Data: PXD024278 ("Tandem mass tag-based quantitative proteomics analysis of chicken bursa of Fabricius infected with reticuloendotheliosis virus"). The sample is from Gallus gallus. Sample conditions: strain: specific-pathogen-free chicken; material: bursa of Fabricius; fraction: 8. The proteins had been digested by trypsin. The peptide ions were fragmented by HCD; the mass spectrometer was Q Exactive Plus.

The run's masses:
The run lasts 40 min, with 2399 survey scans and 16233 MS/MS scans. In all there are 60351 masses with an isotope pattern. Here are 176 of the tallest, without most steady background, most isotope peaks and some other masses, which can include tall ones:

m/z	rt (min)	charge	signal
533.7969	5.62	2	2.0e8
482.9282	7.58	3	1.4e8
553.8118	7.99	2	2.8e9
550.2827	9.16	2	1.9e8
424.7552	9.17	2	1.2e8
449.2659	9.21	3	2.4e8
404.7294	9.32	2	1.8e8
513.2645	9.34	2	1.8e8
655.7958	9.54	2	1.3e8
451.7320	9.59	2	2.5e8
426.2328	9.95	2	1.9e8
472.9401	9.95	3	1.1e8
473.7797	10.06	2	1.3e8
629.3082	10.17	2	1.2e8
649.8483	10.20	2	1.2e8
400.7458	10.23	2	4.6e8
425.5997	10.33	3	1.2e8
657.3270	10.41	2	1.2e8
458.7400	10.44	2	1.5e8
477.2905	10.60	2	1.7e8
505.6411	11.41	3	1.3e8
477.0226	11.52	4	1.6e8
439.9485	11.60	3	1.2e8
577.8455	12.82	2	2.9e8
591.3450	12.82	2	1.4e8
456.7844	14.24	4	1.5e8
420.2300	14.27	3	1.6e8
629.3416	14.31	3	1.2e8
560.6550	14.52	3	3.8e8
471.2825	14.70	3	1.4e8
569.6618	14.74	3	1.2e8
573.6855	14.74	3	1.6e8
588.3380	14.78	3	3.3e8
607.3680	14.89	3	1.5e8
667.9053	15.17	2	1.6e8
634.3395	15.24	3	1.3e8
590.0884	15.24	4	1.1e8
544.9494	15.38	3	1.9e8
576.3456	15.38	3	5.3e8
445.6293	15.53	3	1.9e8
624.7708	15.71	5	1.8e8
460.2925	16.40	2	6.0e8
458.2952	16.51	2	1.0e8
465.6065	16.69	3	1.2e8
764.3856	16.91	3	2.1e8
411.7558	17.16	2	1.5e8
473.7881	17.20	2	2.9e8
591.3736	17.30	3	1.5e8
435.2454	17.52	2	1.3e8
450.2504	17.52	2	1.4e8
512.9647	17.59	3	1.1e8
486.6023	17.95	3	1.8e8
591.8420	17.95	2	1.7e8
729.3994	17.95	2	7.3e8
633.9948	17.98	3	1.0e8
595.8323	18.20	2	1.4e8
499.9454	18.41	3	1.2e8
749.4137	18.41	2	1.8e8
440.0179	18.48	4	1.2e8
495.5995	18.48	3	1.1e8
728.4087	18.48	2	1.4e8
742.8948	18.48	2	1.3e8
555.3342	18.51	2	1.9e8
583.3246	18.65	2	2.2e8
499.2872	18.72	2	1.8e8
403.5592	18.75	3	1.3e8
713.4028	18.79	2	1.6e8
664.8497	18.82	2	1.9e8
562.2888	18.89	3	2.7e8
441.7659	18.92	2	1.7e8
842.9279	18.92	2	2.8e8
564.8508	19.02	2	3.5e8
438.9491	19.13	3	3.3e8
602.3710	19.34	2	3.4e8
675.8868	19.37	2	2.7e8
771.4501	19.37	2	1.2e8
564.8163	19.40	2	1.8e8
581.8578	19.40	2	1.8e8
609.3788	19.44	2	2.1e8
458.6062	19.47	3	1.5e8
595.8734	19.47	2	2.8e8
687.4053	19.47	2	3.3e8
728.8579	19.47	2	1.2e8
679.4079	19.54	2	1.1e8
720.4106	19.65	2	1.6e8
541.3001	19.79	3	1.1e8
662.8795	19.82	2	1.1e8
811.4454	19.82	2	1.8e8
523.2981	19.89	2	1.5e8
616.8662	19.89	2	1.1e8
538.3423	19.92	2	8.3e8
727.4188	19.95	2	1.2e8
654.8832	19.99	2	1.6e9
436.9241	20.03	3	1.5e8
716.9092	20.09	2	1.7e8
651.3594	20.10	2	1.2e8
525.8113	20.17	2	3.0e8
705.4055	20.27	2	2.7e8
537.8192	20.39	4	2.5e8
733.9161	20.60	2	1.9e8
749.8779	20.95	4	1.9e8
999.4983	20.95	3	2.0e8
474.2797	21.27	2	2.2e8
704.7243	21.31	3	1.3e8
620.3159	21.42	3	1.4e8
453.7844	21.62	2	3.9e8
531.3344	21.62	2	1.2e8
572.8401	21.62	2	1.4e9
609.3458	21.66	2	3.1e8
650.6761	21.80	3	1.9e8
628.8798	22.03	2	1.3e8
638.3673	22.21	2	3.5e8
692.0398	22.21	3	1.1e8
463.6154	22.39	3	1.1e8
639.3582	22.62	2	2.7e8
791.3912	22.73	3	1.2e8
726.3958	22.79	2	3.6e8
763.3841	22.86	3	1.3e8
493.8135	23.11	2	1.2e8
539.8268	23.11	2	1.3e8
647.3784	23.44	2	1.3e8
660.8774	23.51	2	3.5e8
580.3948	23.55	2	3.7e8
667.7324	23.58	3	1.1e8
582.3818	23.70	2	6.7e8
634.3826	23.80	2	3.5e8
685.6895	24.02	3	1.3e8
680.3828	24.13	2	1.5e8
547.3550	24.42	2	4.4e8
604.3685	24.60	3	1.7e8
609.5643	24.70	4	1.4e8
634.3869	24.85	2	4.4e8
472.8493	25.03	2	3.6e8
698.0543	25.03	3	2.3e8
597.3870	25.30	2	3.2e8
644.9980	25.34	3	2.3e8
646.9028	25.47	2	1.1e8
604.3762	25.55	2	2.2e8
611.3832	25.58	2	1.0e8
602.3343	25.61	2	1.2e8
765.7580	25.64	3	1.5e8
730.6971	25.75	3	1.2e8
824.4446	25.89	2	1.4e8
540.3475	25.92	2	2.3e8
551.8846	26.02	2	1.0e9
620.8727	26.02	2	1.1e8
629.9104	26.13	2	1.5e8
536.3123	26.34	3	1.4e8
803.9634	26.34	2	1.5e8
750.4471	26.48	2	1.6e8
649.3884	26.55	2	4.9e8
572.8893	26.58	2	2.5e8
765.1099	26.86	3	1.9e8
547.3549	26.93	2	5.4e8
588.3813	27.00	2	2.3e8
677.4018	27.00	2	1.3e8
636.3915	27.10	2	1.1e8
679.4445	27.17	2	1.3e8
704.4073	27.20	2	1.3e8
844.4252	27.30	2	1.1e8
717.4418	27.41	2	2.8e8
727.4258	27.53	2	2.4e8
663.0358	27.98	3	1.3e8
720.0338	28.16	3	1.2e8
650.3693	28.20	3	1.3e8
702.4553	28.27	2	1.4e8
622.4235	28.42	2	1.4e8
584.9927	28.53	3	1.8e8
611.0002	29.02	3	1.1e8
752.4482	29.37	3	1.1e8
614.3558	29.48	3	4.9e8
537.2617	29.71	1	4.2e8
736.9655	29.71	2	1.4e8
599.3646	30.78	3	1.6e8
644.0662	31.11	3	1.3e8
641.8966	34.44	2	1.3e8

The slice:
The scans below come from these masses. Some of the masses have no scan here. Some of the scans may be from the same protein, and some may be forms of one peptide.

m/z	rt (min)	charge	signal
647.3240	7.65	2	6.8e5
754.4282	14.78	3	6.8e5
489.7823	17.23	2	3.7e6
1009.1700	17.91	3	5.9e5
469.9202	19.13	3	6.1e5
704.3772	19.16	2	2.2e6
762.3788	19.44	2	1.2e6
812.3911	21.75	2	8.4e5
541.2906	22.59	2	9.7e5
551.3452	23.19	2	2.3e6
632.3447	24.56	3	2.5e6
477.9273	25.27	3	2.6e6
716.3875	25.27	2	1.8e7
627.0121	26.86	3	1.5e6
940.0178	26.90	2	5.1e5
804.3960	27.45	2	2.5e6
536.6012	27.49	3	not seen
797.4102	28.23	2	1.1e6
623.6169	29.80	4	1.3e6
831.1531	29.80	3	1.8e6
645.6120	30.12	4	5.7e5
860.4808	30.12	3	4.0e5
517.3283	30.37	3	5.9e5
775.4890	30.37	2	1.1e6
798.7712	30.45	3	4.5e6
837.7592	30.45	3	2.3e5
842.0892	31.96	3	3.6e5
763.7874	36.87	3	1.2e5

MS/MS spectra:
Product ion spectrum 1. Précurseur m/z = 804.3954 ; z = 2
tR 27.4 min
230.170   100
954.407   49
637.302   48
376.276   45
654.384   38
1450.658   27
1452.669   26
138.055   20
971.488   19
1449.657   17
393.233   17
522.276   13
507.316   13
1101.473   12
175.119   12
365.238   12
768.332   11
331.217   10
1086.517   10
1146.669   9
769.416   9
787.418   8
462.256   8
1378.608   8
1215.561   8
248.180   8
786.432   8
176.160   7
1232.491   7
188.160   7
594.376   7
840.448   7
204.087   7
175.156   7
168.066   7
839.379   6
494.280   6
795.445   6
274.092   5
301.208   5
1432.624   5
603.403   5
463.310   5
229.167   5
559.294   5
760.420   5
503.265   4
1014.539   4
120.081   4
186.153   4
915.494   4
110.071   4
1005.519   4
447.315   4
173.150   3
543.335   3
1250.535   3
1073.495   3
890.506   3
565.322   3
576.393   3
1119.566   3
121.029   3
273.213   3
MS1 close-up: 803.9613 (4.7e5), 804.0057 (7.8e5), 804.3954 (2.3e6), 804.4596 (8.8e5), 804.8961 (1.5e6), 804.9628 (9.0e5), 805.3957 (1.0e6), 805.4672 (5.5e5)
Shortlist:
1. (+229.16)-YEDMADFMK(+229.16) - near certain, 99%
Fragment ions: 230.17: cleaved tag, 954.41: b6, 637.30: b3, 376.28: y1, 654.38: y3, 971.49: y6, 393.23: b1, 522.28: b2, 507.32: y2, 1101.47: b7, 365.24: a1, 1086.52: y7, 769.42: y4, 1215.56: y8, 840.45: y5, 839.38: b5, 494.28: a2, 120.08: Imm-F

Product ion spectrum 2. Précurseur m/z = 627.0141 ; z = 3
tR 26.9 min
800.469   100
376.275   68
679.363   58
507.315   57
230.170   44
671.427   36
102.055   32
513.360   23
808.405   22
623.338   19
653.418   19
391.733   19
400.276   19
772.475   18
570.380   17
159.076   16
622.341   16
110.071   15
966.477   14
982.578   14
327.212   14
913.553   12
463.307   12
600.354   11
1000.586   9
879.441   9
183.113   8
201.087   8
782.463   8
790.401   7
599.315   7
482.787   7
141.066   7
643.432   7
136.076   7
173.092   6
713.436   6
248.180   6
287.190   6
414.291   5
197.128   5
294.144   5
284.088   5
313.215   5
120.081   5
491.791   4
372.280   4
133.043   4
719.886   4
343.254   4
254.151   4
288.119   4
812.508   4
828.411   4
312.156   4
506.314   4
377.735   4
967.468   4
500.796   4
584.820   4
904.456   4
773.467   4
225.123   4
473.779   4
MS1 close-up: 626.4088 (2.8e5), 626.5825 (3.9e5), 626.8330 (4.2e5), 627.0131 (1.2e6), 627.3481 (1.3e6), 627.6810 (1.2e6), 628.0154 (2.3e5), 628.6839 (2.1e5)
Shortlist:
1. (+229.16)-GLLGTEISAEGDMK(+229.16) - near certain, 99%
Fragment ions: 800.47: b6, 376.28: y1, 679.36: y4, 507.32: y2, 230.17: cleaved tag, 671.43: b5, 102.06: Imm-E, 513.36: b3, 808.41: y5, 653.42: b5-H2O, 400.28: b2, 772.48: a6, 570.38: b4, 159.08: internal GT, 622.34: y3, 966.48: y7, 982.58: b8-H2O, 913.55: b7, 1000.59: b8, 879.44: y6, 201.09: internal AE, 782.46: b6-H2O, 790.40: y5-H2O, 141.07: internal GT-H2O, 643.43: a5, 173.09: internal AE-CO, 287.19: b1, 372.28: a2, 288.12: internal GTE

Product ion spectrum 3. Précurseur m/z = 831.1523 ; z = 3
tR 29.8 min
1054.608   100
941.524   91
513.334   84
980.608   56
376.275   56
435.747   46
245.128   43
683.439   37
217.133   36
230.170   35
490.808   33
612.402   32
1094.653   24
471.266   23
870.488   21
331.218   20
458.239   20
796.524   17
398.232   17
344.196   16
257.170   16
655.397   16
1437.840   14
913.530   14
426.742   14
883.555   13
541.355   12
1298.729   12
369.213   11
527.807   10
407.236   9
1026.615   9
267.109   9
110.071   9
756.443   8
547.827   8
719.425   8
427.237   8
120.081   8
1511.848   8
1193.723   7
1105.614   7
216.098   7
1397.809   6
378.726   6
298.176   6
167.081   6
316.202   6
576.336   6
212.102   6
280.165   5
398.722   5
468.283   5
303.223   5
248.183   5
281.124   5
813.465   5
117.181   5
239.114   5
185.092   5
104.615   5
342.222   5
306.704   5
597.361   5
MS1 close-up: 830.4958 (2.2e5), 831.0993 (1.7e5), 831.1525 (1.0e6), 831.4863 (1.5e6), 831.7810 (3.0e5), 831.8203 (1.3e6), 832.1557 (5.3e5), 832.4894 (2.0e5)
Shortlist:
1. (+229.16)-TPINTGGALPFVNPSLAVHK(+229.16) - near certain, 99%
Fragment ions: 1054.61: b9, 941.52: b8, 513.33: y2, 980.61: y7, 376.28: y1, 245.13: internal PF, 683.44: y4, 217.13: internal PF-CO, 230.17: cleaved tag, 490.81: y7++, 612.40: y3, 1094.65: y8, 870.49: b7, 331.22: b1, 458.24: internal PFVN, 796.52: y5, 344.20: internal PFV, 257.17: y2++, 655.40: b4, 1437.84: y11, 913.53: a8, 883.56: y6, 541.36: b3, 1298.73: b11, 369.21: internal PSLA, 1026.62: a9, 110.07: Imm-H, 756.44: b5, 547.83: y8++, 719.43: y11++, 120.08: Imm-F, 1511.85: b13, 1193.72: y9, 216.10: internal NT, 1397.81: b12, 298.18: internal PSL, 167.08: internal PS-H2O, 212.10: internal NP, 280.17: internal PSL-H2O, 468.28: internal PSLAV, 303.22: a1, 813.47: b6, 185.09: internal PS, 342.22: y4++, 306.70: y3++, 597.36: y9++

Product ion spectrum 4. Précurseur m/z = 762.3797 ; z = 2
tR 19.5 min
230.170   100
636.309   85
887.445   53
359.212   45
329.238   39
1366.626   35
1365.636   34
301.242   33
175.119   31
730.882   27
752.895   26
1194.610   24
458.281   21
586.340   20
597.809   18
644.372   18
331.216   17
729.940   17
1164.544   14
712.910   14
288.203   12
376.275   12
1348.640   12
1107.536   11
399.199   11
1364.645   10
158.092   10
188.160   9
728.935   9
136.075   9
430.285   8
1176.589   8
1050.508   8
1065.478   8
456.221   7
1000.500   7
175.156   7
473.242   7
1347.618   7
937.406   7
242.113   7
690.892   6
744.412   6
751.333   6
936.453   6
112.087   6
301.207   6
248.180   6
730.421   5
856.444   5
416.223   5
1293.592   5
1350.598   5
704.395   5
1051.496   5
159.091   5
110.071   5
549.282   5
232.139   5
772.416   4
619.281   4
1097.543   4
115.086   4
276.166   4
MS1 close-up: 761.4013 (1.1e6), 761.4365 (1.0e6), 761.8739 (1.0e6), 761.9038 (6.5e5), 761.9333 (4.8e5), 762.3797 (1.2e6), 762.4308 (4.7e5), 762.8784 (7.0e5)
Shortlist:
1. (+229.16)-EVQWDYGPSGR at M+1 - near certain, 99%
Fragment ions: 230.17: cleaved tag, 636.31: y6, 887.45: b5, 359.21: b1, 175.12: y1, 458.28: b2, 586.34: b3, 331.22: a1, 1164.54: y10, 1348.64: b10, 1107.54: b7, 399.20: y4-NH3, 158.09: y1-NH3, 136.08: Imm-Y, 430.29: a2, 1050.51: b6, 1065.48: y9, 456.22: y5-NH3, 473.24: y5, 937.41: y8, 242.11: internal GPS, 751.33: y7, 112.09: Imm-R-NH3, 416.22: y4, 159.09: Imm-W, 232.14: y2, 772.42: b4, 619.28: y6-NH3

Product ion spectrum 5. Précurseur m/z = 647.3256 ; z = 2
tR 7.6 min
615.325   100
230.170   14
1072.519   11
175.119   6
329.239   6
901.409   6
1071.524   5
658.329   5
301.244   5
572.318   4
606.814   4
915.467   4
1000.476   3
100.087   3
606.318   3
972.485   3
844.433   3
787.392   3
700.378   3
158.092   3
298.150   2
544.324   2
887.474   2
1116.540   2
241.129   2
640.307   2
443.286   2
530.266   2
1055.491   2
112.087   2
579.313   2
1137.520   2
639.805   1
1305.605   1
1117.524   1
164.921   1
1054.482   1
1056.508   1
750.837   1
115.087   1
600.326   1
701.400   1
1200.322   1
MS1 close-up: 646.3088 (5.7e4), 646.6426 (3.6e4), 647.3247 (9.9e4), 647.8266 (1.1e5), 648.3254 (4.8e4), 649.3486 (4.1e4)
Shortlist:
1. (+229.16)-VNEQSGAGM(+15.99)R - near certain, 99%
Fragment ions: 615.33: precursor-CH4SO++, 230.17: cleaved tag, 175.12: y1, 329.24: b1, 901.41: y9-CH4SO, 301.24: a1, 572.32: b3, 915.47: b7, 972.49: b8, 844.43: b6, 700.38: b4, 158.09: y1-NH3, 544.32: a3, 887.47: a7, 443.29: b2, 530.27: y6-CH4SO, 112.09: Imm-R-NH3

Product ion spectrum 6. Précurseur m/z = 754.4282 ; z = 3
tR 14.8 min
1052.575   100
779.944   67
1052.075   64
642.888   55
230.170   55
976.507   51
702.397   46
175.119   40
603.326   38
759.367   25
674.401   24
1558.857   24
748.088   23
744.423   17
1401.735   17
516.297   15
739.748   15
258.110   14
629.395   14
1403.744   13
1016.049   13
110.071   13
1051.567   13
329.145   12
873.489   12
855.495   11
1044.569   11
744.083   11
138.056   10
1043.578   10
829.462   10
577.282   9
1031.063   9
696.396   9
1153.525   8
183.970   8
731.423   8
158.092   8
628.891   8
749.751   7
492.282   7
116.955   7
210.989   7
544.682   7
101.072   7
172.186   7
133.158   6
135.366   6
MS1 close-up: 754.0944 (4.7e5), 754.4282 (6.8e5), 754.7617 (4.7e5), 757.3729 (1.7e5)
Shortlist:
1. (+229.16)-GTQSVPAGK(+229.16)PSLQTSSTR at M+1 - very likely, 90%
Fragment ions: 779.94: y13++, 642.89: b9++, 230.17: cleaved tag, 976.51: y9, 702.40: b5, 175.12: y1, 603.33: b4, 674.40: a5, 1558.86: y13, 748.09: precursor-H2O+++, 516.30: b3, 855.50: b13++, 1043.58: b17++, 829.46: y14++, 731.42: y12++, 158.09: y1-NH3, 101.07: Imm-Q

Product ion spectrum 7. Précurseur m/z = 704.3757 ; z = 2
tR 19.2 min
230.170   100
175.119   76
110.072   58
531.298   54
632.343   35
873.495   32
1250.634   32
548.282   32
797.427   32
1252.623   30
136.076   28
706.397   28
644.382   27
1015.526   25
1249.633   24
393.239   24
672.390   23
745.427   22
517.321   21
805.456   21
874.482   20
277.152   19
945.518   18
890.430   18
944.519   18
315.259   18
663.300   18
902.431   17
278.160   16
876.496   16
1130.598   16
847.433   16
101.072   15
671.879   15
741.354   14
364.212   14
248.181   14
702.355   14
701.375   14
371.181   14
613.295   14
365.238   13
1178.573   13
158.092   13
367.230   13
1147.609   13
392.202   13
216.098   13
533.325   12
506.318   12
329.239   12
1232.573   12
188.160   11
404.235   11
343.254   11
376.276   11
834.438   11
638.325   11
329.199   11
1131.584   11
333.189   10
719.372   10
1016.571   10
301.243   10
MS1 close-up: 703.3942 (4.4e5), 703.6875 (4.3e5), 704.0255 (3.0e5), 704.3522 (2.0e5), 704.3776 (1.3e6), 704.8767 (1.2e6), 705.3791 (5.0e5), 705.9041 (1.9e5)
Shortlist:
1. (+229.16)-YLAEVAAGNDR - near certain, 99%
Fragment ions: 230.17: cleaved tag, 175.12: y1, 136.08: Imm-Y, 706.40: b4, 1015.53: y10, 393.24: b1, 805.46: b5, 902.43: y9, 876.50: b6, 702.36: y7, 365.24: a1, 158.09: y1-NH3, 506.32: b2

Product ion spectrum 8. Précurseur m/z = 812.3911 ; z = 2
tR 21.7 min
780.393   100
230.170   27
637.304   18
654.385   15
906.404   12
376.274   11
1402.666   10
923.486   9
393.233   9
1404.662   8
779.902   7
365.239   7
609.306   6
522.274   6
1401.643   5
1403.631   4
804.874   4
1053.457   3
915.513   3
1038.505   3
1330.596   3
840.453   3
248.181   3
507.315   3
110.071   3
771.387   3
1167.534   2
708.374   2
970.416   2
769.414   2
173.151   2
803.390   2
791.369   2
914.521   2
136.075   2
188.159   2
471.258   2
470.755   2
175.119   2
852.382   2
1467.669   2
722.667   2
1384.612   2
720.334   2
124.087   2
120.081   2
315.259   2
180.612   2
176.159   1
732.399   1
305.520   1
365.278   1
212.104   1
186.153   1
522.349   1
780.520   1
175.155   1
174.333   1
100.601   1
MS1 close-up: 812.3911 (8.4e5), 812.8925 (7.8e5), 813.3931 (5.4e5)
Relative to scan 1, the neutral mass is about 15.99 Da heavier. Shared peaks include that scan's b1, b2, b3, y1, y2, y3, y4 and y5. Moved by the same mass: that scan's b6 to 970.42.
Shortlist:
1. (+229.16)-YEDM(+15.99)ADFMK(+229.16) - near certain, 99%
Fragment ions: 780.39: precursor-CH4SO++, 230.17: cleaved tag, 637.30: b3, 654.39: y3, 906.40: b6-CH4SO, 376.27: y1, 923.49: y6-CH4SO, 393.23: b1, 365.24: a1, 609.31: a3, 522.27: b2, 840.45: y5, 507.32: y2, 970.42: b6, 769.41: y4, 803.39: precursor-H2O++, 136.08: Imm-Y, 120.08: Imm-F

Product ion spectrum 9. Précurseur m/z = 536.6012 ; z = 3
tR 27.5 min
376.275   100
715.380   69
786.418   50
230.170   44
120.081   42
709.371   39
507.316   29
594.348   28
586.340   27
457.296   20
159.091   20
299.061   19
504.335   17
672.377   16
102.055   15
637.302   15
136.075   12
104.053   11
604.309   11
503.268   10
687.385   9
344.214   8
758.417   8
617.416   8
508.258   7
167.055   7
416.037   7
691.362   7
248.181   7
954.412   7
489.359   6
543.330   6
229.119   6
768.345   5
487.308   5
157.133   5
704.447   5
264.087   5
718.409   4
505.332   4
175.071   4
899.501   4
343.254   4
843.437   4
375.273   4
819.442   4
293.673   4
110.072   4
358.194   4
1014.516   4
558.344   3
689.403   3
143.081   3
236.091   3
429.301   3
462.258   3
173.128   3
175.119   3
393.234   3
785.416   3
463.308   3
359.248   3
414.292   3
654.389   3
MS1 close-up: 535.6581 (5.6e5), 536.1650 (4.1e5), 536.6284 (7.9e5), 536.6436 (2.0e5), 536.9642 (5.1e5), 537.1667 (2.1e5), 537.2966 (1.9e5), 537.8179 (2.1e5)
The same neutral mass as scan 1, in a different charge state and at about the same time. Shared peaks include that scan's b1, b3, b6, y1, y2 and y3.
Shortlist:
1. (+229.16)-YEDMADFMK(+229.16) - near certain, 98%
Fragment ions: 376.28: y1, 230.17: cleaved tag, 120.08: Imm-F, 507.32: y2, 102.06: Imm-E, 637.30: b3, 136.08: Imm-Y, 104.05: Imm-M, 954.41: b6, 768.35: b4, 393.23: b1, 359.25: y1-NH3, 654.39: y3

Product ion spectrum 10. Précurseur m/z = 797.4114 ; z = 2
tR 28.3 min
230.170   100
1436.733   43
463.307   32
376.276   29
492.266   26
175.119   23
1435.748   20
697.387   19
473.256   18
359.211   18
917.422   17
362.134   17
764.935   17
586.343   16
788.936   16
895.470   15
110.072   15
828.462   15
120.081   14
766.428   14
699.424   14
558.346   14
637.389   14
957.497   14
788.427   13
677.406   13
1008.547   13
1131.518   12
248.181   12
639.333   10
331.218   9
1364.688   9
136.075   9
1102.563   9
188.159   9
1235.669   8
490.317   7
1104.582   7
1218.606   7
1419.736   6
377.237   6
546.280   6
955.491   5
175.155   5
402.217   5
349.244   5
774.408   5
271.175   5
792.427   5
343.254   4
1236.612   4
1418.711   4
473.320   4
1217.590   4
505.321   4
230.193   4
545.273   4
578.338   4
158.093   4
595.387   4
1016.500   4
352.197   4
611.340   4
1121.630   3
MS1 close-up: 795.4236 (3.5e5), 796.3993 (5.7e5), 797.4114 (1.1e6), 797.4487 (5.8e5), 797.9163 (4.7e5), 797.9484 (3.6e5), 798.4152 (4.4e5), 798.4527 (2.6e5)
Shortlist:
1. (+229.16)-FDFYDVDSK(+229.16) - near certain, 99%
Fragment ions: 230.17: cleaved tag, 463.31: y2, 376.28: y1, 492.27: b2, 917.42: b5, 120.08: Imm-F, 677.41: y4, 1131.52: b7, 639.33: b3, 136.08: Imm-Y, 1102.56: y7, 377.24: b1, 955.49: y6, 349.24: a1, 774.41: y5-H2O, 792.43: y5, 1217.59: y8, 578.34: y3, 1016.50: b6, 611.34: a3
Another precursor seems to contribute: (+229.16)-ENILEEFNK(+229.16), charge 2, m/z 797.45; its peaks: 473.26: b2, 490.32: y2, 586.34: b3, 637.39: y3, 699.42: b4, 766.43: y4, 828.46: b5, 895.47: y5, 1104.58: b7

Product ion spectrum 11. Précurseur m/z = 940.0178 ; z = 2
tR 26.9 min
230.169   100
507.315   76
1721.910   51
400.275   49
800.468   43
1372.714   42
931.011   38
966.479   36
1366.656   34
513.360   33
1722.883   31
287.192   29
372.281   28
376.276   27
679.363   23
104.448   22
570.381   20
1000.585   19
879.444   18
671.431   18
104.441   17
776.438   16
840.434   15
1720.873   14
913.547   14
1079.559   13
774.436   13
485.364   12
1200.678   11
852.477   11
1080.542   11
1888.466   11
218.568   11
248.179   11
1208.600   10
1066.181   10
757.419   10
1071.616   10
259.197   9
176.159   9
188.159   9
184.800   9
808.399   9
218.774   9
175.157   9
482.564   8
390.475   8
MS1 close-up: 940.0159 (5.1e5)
Same neutral mass as scan 2, in a different charge state and at about the same time. Shared peaks include scan 2's b7, b8, y1, y2, y4, y5, y6 and y7.
Shortlist:
1. (+229.16)-GLLGTEISAEGDMK(+229.16) - near certain, 99%
Fragment ions: 230.17: cleaved tag, 507.32: y2, 400.28: b2, 800.47: b6, 1372.71: b12, 931.01: precursor-H2O++, 966.48: y7, 1366.66: y11, 513.36: b3, 287.19: b1, 372.28: a2, 376.28: y1, 679.36: y4, 570.38: b4, 1000.59: b8, 879.44: y6, 671.43: b5, 913.55: b7, 1079.56: y8, 485.36: a3, 1200.68: b10, 1208.60: y9, 1071.62: b9, 259.20: a1, 808.40: y5

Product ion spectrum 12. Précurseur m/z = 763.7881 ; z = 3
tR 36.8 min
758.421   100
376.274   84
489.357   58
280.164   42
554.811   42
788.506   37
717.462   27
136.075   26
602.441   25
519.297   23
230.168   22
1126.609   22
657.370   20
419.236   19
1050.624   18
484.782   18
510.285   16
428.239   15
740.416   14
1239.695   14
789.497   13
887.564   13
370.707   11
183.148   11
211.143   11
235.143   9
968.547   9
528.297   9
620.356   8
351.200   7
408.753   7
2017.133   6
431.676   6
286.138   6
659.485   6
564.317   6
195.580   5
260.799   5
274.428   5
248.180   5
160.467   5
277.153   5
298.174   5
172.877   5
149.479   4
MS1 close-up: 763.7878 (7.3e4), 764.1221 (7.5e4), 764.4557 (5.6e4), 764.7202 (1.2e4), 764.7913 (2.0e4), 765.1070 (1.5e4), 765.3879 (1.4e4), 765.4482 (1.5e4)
Shortlist:
1. (+229.16)-VAEQTPLSALYVAN(+0.98)LIK(+229.16) - near certain, 99%
Fragment ions: 758.42: b5, 376.27: y1, 489.36: y2, 280.16: internal PLS-H2O, 788.51: y5, 717.46: y4, 136.08: Imm-Y, 602.44: y3, 230.17: cleaved tag, 1126.61: b9, 657.37: b4, 1050.62: y7, 740.42: b5-H2O, 1239.70: b10, 887.56: y6, 183.15: internal PL-CO, 211.14: internal PL, 968.55: b7, 286.14: internal VAN(+0.98), 277.15: internal LY, 298.17: internal PLS

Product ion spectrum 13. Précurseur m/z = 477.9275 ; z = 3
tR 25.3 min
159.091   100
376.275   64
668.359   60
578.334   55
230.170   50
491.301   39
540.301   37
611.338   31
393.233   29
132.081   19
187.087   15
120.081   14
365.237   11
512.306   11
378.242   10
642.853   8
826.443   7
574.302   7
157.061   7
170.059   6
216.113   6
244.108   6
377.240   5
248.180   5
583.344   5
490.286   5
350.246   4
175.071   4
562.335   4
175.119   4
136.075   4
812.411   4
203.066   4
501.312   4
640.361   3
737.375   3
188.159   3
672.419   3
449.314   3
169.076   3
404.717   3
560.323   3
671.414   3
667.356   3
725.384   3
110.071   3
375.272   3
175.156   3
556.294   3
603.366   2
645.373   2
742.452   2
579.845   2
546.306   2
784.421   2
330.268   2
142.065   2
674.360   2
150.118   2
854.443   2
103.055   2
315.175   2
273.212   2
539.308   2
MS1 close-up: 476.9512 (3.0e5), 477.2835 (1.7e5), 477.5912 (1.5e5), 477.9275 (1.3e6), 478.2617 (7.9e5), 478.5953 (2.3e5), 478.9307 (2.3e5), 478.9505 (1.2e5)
Shortlist:
1. (+229.16)-YFAGWSDK(+229.16) - near certain, 99%
Fragment ions: 159.09: Imm-W, 376.28: y1, 668.36: b4, 578.33: y3, 230.17: cleaved tag, 491.30: y2, 540.30: b2, 611.34: b3, 393.23: b1, 120.08: Imm-F, 365.24: a1, 512.31: a2, 826.44: a5, 216.11: internal GW-CO, 244.11: internal GW, 583.34: a3, 175.07: internal SD-CO, 136.08: Imm-Y, 203.07: internal SD, 640.36: a4, 560.32: y3-H2O, 854.44: b5

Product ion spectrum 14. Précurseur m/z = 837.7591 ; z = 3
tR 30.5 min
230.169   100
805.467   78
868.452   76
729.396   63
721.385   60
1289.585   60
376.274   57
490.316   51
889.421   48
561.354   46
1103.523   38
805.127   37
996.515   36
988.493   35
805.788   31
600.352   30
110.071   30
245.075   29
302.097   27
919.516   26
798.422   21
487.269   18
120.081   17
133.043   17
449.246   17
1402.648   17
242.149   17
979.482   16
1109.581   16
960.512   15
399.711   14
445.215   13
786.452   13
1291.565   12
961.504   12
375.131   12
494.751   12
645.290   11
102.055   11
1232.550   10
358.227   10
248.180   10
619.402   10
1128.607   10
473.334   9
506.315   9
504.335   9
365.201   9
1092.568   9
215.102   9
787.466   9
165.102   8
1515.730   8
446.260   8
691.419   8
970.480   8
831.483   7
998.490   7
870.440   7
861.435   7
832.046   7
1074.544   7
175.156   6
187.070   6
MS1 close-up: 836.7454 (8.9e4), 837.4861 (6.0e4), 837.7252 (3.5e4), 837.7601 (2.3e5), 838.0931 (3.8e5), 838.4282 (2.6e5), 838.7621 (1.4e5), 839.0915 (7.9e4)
Shortlist:
1. (+229.16)-QELEC(+57.02)VDEGLLQFC(+57.02)ANK(+229.16) - near certain, 99%
Fragment ions: 230.17: cleaved tag, 868.45: y5, 729.40: b4, 721.39: y4, 1289.59: b9, 376.27: y1, 490.32: y2, 889.42: b5, 561.35: y3, 1103.52: b7, 996.52: y6, 988.49: b6, 600.35: b3, 245.08: internal DE, 302.10: internal DEG, 487.27: b2, 120.08: Imm-F, 133.04: Imm-C(cam), 1402.65: b10, 242.15: internal LQ, 979.48: y6-NH3, 1109.58: y7, 375.13: internal C(+57.02)VD, 102.06: Imm-E, 1232.55: b8, 358.23: b1, 1092.57: y7-NH3, 215.10: internal VD, 970.48: b6-H2O, 861.44: a5, 187.07: internal EG

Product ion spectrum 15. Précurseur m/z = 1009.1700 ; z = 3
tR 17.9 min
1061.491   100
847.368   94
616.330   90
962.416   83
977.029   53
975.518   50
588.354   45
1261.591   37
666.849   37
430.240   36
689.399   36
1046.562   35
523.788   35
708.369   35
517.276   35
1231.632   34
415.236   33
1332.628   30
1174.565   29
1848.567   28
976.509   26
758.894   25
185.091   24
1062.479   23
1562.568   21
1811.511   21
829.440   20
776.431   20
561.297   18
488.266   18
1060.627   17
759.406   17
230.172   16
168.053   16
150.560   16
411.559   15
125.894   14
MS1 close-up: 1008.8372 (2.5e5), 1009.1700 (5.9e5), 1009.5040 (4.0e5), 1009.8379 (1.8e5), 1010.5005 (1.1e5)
Shortlist:
1. (+229.16)-GTTVTSAQANATTTSAASIVNSN(+0.98)ESPASR at M+1 - toss-up, 50%
2. (+229.16)-GTTVTSAQANATTTSAASIVN(+0.98)SNESPASR at M+1 - toss-up, 40%
Fragment ions (first sequence): 1061.49: y10, 962.42: y9, 975.52: b8, 588.35: b4, 1261.59: y12, 430.24: y4, 689.40: b5, 1046.56: b9, 517.28: y5, 1231.63: b11, 1332.63: y13, 1174.57: y11, 185.09: internal SP, 776.43: b6

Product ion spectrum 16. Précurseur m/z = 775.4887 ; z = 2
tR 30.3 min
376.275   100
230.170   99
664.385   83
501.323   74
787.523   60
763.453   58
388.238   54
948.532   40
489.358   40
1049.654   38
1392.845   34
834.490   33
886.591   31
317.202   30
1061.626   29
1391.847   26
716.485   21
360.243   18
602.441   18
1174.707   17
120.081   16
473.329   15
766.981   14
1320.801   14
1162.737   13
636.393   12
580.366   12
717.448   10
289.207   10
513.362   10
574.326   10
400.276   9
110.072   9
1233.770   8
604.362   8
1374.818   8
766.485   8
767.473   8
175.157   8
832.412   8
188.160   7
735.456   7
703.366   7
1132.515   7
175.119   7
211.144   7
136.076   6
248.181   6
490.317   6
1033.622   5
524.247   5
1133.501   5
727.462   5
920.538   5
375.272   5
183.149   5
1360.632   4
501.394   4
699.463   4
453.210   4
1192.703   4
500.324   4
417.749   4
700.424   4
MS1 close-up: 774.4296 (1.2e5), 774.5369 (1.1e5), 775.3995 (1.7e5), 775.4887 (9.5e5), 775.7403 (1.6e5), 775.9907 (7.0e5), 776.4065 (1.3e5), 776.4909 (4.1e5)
Relative to scan 12, this peptide measures about 739.38 Da lighter. Recurring here: scan 12's y1, y2 and y3.
Shortlist:
1. (+229.16)-SALYVANLIK(+229.16) - near certain, 99%
Fragment ions: 376.28: y1, 230.17: cleaved tag, 664.39: b4, 501.32: b3, 787.52: y5, 763.45: b5, 388.24: b2, 948.53: b7, 489.36: y2, 1049.65: y7, 834.49: b6, 886.59: y6, 317.20: b1, 1061.63: b8, 716.49: y4, 360.24: a2, 602.44: y3, 1174.71: b9, 473.33: a3, 766.98: precursor-NH3++, 1162.74: y8, 636.39: a4, 289.21: a1, 1233.77: y9, 766.49: precursor-H2O++, 735.46: a5, 136.08: Imm-Y, 1033.62: a8, 920.54: a7, 699.46: y4-NH3

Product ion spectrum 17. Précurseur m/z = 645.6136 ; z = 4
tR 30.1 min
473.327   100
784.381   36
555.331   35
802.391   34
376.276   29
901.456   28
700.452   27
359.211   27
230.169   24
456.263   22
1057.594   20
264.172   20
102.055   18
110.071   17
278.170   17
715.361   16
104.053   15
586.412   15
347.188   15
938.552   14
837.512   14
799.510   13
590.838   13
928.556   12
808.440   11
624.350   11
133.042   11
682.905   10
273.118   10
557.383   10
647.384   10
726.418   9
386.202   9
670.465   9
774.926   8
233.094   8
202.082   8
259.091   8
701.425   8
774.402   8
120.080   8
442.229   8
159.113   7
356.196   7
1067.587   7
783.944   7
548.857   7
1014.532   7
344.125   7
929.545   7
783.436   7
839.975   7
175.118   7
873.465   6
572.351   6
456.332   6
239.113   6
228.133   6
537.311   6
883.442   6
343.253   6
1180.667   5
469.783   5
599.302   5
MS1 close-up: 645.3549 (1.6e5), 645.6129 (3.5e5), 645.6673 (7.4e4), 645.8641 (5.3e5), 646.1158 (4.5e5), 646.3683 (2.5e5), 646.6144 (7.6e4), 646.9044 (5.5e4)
Shortlist:
1. (+229.16)-EPVC(+57.02)SVLNSAILETHNLPK(+229.16) - near certain, 99%
Fragment ions: 473.33: y2, 784.38: b5-H2O, 555.33: b3, 802.39: b5, 376.28: y1, 901.46: b6, 700.45: y4, 359.21: b1, 230.17: cleaved tag, 456.26: b2, 102.06: Imm-E, 110.07: Imm-H, 715.36: b4, 586.41: y3, 938.55: y6, 837.51: y5, 590.84: y8++, 133.04: Imm-C(cam), 682.91: y10++, 273.12: internal NSA, 647.38: y9++, 726.42: y11++, 386.20: internal LNSA, 774.93: y12-NH3++, 202.08: internal NS, 774.40: a5, 1067.59: y7, 783.94: y12++ M+1, 1014.53: b7, 783.44: y12++, 839.98: y13++, 873.47: a6, 239.11: internal TH, 228.13: internal LN, 537.31: b3-H2O, 883.44: b6-H2O, 1180.67: y8, 469.78: y6++

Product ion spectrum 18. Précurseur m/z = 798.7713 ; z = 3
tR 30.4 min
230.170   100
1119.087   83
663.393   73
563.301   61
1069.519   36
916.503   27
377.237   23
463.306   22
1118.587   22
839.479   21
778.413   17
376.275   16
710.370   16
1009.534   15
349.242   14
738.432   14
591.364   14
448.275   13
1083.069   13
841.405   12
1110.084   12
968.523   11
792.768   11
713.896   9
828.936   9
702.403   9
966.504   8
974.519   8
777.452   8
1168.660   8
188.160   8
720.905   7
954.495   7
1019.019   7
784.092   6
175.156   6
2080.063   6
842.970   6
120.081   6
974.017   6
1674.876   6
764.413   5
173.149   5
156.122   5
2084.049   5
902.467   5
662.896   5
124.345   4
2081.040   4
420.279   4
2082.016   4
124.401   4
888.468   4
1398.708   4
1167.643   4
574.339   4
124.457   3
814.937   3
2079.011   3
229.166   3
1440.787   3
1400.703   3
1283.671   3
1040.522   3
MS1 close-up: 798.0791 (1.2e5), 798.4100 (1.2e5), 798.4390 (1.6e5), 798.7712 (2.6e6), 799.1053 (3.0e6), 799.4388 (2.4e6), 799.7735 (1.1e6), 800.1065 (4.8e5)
Shortlist:
1. (+229.16)-FADFMLDK(+229.16)ETFQSK(+229.16) - near certain, 99%
Fragment ions: 230.17: cleaved tag, 663.39: y7++, 563.30: b3, 1069.52: b7, 916.50: y11++, 377.24: b1, 463.31: y2, 839.48: y5, 778.41: b9++, 376.28: y1, 710.37: b4, 1009.53: y13++, 349.24: a1, 738.43: y4, 591.36: y3, 448.28: b2, 841.41: b5, 968.52: y6, 792.77: precursor-H2O+++, 713.90: b8++, 828.94: b10++, 966.50: b12++, 974.52: y12++ M+1, 777.45: y9++, 720.91: y8++, 954.50: b6, 842.97: y10++, 120.08: Imm-F, 974.02: y12++, 902.47: b11++, 420.28: a2, 574.34: y3-NH3

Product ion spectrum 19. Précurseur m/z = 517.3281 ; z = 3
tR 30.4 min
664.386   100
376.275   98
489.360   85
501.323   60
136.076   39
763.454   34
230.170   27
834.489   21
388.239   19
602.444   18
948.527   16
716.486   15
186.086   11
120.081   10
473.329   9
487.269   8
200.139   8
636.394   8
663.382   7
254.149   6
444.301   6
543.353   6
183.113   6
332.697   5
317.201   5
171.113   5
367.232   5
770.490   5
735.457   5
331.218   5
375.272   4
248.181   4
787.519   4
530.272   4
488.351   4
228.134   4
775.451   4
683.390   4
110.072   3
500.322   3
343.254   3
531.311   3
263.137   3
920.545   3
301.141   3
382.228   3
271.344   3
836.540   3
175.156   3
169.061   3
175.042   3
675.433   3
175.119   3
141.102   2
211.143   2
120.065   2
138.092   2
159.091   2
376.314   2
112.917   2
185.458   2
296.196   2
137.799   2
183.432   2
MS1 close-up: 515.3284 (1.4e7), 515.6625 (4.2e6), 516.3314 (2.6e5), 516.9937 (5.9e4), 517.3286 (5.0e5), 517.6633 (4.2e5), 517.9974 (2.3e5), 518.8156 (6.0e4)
The same neutral mass as scan 16, in a different charge state and at about the same time. Recurring here: that scan's b5, b6, b7, y1, y2, y3, y4 and y5.
Shortlist:
1. (+229.16)-SALYVANLIK(+229.16) - near certain, 99%
Fragment ions: 664.39: b4, 376.28: y1, 489.36: y2, 501.32: b3, 136.08: Imm-Y, 763.45: b5, 230.17: cleaved tag, 834.49: b6, 388.24: b2, 602.44: y3, 948.53: b7, 716.49: y4, 186.09: internal AN, 473.33: a3, 200.14: internal NL-CO, 636.39: a4, 317.20: b1, 171.11: internal VA, 770.49: y5-NH3, 735.46: a5, 787.52: y5, 228.13: internal NL, 263.14: internal YV, 920.55: a7

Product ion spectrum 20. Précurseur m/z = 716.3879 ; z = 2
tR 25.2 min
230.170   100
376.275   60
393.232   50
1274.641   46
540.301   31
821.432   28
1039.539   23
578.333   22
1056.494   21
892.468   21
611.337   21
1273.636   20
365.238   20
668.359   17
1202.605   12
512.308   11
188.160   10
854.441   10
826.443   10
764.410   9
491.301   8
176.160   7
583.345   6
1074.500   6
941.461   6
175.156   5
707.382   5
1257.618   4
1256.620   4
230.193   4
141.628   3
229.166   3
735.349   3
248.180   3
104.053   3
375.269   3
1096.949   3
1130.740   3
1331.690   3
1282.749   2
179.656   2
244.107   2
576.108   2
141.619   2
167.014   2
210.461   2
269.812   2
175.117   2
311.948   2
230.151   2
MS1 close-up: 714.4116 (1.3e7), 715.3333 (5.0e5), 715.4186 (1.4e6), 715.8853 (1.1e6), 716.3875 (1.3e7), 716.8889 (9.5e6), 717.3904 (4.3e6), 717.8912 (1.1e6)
The same neutral mass as scan 13, at another charge and at about the same time. Shared peaks include scan 13's b1, b2, b3, b4, b5, y1, y2 and y3.
Shortlist:
1. (+229.16)-YFAGWSDK(+229.16) - near certain, 99%
Fragment ions: 230.17: cleaved tag, 376.28: y1, 393.23: b1, 540.30: b2, 821.43: y5, 1039.54: y7, 578.33: y3, 1056.49: b7, 892.47: y6, 611.34: b3, 365.24: a1, 668.36: b4, 512.31: a2, 854.44: b5, 826.44: a5, 764.41: y4, 491.30: y2, 583.35: a3, 941.46: b6, 707.38: precursor-H2O++, 244.11: internal GW

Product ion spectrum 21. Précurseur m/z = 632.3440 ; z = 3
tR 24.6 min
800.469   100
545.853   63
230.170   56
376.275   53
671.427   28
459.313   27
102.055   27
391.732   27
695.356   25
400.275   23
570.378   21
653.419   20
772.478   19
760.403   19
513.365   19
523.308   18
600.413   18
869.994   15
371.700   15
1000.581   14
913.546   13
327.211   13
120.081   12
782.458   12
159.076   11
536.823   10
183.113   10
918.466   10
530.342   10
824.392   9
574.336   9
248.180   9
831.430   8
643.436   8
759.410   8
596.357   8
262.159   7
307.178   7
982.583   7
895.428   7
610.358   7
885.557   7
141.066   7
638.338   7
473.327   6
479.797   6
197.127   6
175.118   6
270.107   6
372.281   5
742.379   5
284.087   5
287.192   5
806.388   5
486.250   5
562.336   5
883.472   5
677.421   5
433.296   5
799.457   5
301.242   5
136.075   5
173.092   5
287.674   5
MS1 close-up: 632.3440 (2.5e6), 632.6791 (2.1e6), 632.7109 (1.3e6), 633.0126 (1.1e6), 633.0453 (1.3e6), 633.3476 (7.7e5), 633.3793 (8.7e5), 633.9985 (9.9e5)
Compared with scan 11, this peptide measures about 15.99 Da heavier. Recurring here: that scan's b2, b3, b4, b5, b6, b7, b8 and y1. Moved by the same mass: scan 11's y2 to 523.31, y4 to 695.36, y5 to 824.39, y6 to 895.43.
Shortlist:
1. (+229.16)-GLLGTEISAEGDM(+15.99)K(+229.16) - near certain, 99%
Fragment ions: 800.47: b6, 230.17: cleaved tag, 376.28: y1, 671.43: b5, 459.31: y2-CH4SO, 102.06: Imm-E, 695.36: y4, 400.28: b2, 570.38: b4, 653.42: b5-H2O, 772.48: a6, 760.40: y5-CH4SO, 513.37: b3, 523.31: y2, 1000.58: b8, 913.55: b7, 782.46: b6-H2O, 159.08: internal GT, 918.47: y7-CH4SO, 824.39: y5, 574.34: y3-CH4SO, 643.44: a5, 262.16: y2++, 982.58: b8-H2O, 895.43: y6, 885.56: a7, 141.07: internal GT-H2O, 638.34: y3, 372.28: a2, 287.19: b1, 806.39: y5-H2O

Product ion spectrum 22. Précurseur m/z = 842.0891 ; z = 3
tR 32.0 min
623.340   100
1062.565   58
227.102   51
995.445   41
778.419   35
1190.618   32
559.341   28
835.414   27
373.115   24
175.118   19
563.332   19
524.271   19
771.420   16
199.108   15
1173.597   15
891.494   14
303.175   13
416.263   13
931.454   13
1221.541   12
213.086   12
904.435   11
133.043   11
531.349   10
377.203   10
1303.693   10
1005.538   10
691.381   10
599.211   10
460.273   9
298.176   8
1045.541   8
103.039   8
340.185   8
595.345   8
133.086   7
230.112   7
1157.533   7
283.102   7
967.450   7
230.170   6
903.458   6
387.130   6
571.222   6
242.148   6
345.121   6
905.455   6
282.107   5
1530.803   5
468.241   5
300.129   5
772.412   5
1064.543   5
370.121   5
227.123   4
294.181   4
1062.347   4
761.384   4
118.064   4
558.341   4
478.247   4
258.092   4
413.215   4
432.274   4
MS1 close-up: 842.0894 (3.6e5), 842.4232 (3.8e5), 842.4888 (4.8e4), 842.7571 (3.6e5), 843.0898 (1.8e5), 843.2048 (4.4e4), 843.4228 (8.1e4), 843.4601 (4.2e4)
Shortlist:
1. (+229.16)-M(+15.99)FVPDC(+57.02)PELQGNLSQFLQR - near certain, 99%
Fragment ions: 623.34: b3, 1062.57: y9, 227.10: internal PE, 995.45: b6, 778.42: y6, 1190.62: y10, 559.34: b3-CH4SO, 835.41: b5, 373.12: internal PDC(+57.02), 175.12: y1, 563.33: y4, 524.27: b2, 771.42: b5-CH4SO, 199.11: internal PE-CO, 1173.60: y10-NH3, 891.49: y7, 303.18: y2, 416.26: y3, 931.45: b6-CH4SO, 1221.54: b8, 213.09: internal PD, 133.04: Imm-C(cam), 377.20: b1, 1303.69: y11, 1005.54: y8, 691.38: y5, 599.21: internal PDC(+57.02)PE, 460.27: b2-CH4SO, 1045.54: y9-NH3, 340.19: internal PEL, 595.35: a3, 967.45: a6, 230.17: cleaved tag, 387.13: internal C(+57.02)PE, 242.15: internal LQ, 468.24: internal PELQ, 300.13: internal QGN, 761.38: y6-NH3

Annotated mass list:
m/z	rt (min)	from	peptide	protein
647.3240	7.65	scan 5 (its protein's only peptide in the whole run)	(+229.16)-VNEQSGAGM(+15.99)R	WDR81 (rests on one peptide)
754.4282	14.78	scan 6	(+229.16)-GTQSVPAGK(+229.16)PSLQTSSTR at M+1	GATAD2A
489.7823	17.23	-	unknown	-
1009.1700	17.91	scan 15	(+229.16)-GTTVTSAQANATTTSAASIVNSN(+0.98)ESPASR at M+1 (uncertain)	GATAD2A
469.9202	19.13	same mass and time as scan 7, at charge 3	(+229.16)-YLAEVAAGNDR	SFN
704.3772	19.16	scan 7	(+229.16)-YLAEVAAGNDR	SFN
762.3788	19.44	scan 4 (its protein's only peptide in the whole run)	(+229.16)-EVQWDYGPSGR at M+1	HEPH (rests on one peptide)
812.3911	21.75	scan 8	(+229.16)-YEDM(+15.99)ADFMK(+229.16)	SFN
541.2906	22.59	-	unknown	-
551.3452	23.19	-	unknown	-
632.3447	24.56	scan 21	(+229.16)-GLLGTEISAEGDM(+15.99)K(+229.16)	GATAD2A
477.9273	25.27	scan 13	(+229.16)-YFAGWSDK(+229.16)	ALDH2
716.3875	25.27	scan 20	(+229.16)-YFAGWSDK(+229.16)	ALDH2
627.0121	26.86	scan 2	(+229.16)-GLLGTEISAEGDMK(+229.16)	GATAD2A
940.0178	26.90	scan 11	(+229.16)-GLLGTEISAEGDMK(+229.16)	GATAD2A
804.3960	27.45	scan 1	(+229.16)-YEDMADFMK(+229.16)	SFN
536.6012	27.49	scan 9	(+229.16)-YEDMADFMK(+229.16)	SFN
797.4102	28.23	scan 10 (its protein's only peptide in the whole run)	(+229.16)-FDFYDVDSK(+229.16)	CPNE8 (rests on one peptide)
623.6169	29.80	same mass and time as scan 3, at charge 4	(+229.16)-TPINTGGALPFVNPSLAVHK(+229.16)	GATAD2A
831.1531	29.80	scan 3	(+229.16)-TPINTGGALPFVNPSLAVHK(+229.16)	GATAD2A
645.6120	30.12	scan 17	(+229.16)-EPVC(+57.02)SVLNSAILETHNLPK(+229.16)	RAN binding protein 9 (A0A8V0Y811)
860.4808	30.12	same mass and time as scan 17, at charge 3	(+229.16)-EPVC(+57.02)SVLNSAILETHNLPK(+229.16)	RAN binding protein 9 (A0A8V0Y811)
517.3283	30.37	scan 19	(+229.16)-SALYVANLIK(+229.16)	ALDH2
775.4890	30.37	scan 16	(+229.16)-SALYVANLIK(+229.16)	ALDH2
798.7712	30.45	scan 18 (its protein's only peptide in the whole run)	(+229.16)-FADFMLDK(+229.16)ETFQSK(+229.16)	CDC5L (rests on one peptide)
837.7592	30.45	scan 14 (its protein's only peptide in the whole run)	(+229.16)-QELEC(+57.02)VDEGLLQFC(+57.02)ANK(+229.16)	RAB3GAP2 (rests on one peptide)
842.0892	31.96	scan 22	(+229.16)-M(+15.99)FVPDC(+57.02)PELQGNLSQFLQR	GSTM2
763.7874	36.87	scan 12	(+229.16)-VAEQTPLSALYVAN(+0.98)LIK(+229.16)	ALDH2

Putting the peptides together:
- Scans 1, 7, 8 and 9: 2 peptides of Stratifin (SFN, A0A8V0YM11). These scans cover residues 19-27 and 110-120 of its 228 residues.
- Scans 2, 3, 6, 11, 15 and 21: 4 peptides of GATA zinc finger domain containing 2A (GATAD2A, A0A1D5PFQ6). These scans cover residues 34-47, 193-210, 313-341 and 552-571 of its 599 residues.
- Scans 12, 13, 16, 19 and 20: 3 peptides of aldehyde dehydrogenase (NAD(+)) (ALDH2, A0A8V1ABW8). These scans cover residues 216-223 and 278-294 of its 585 residues.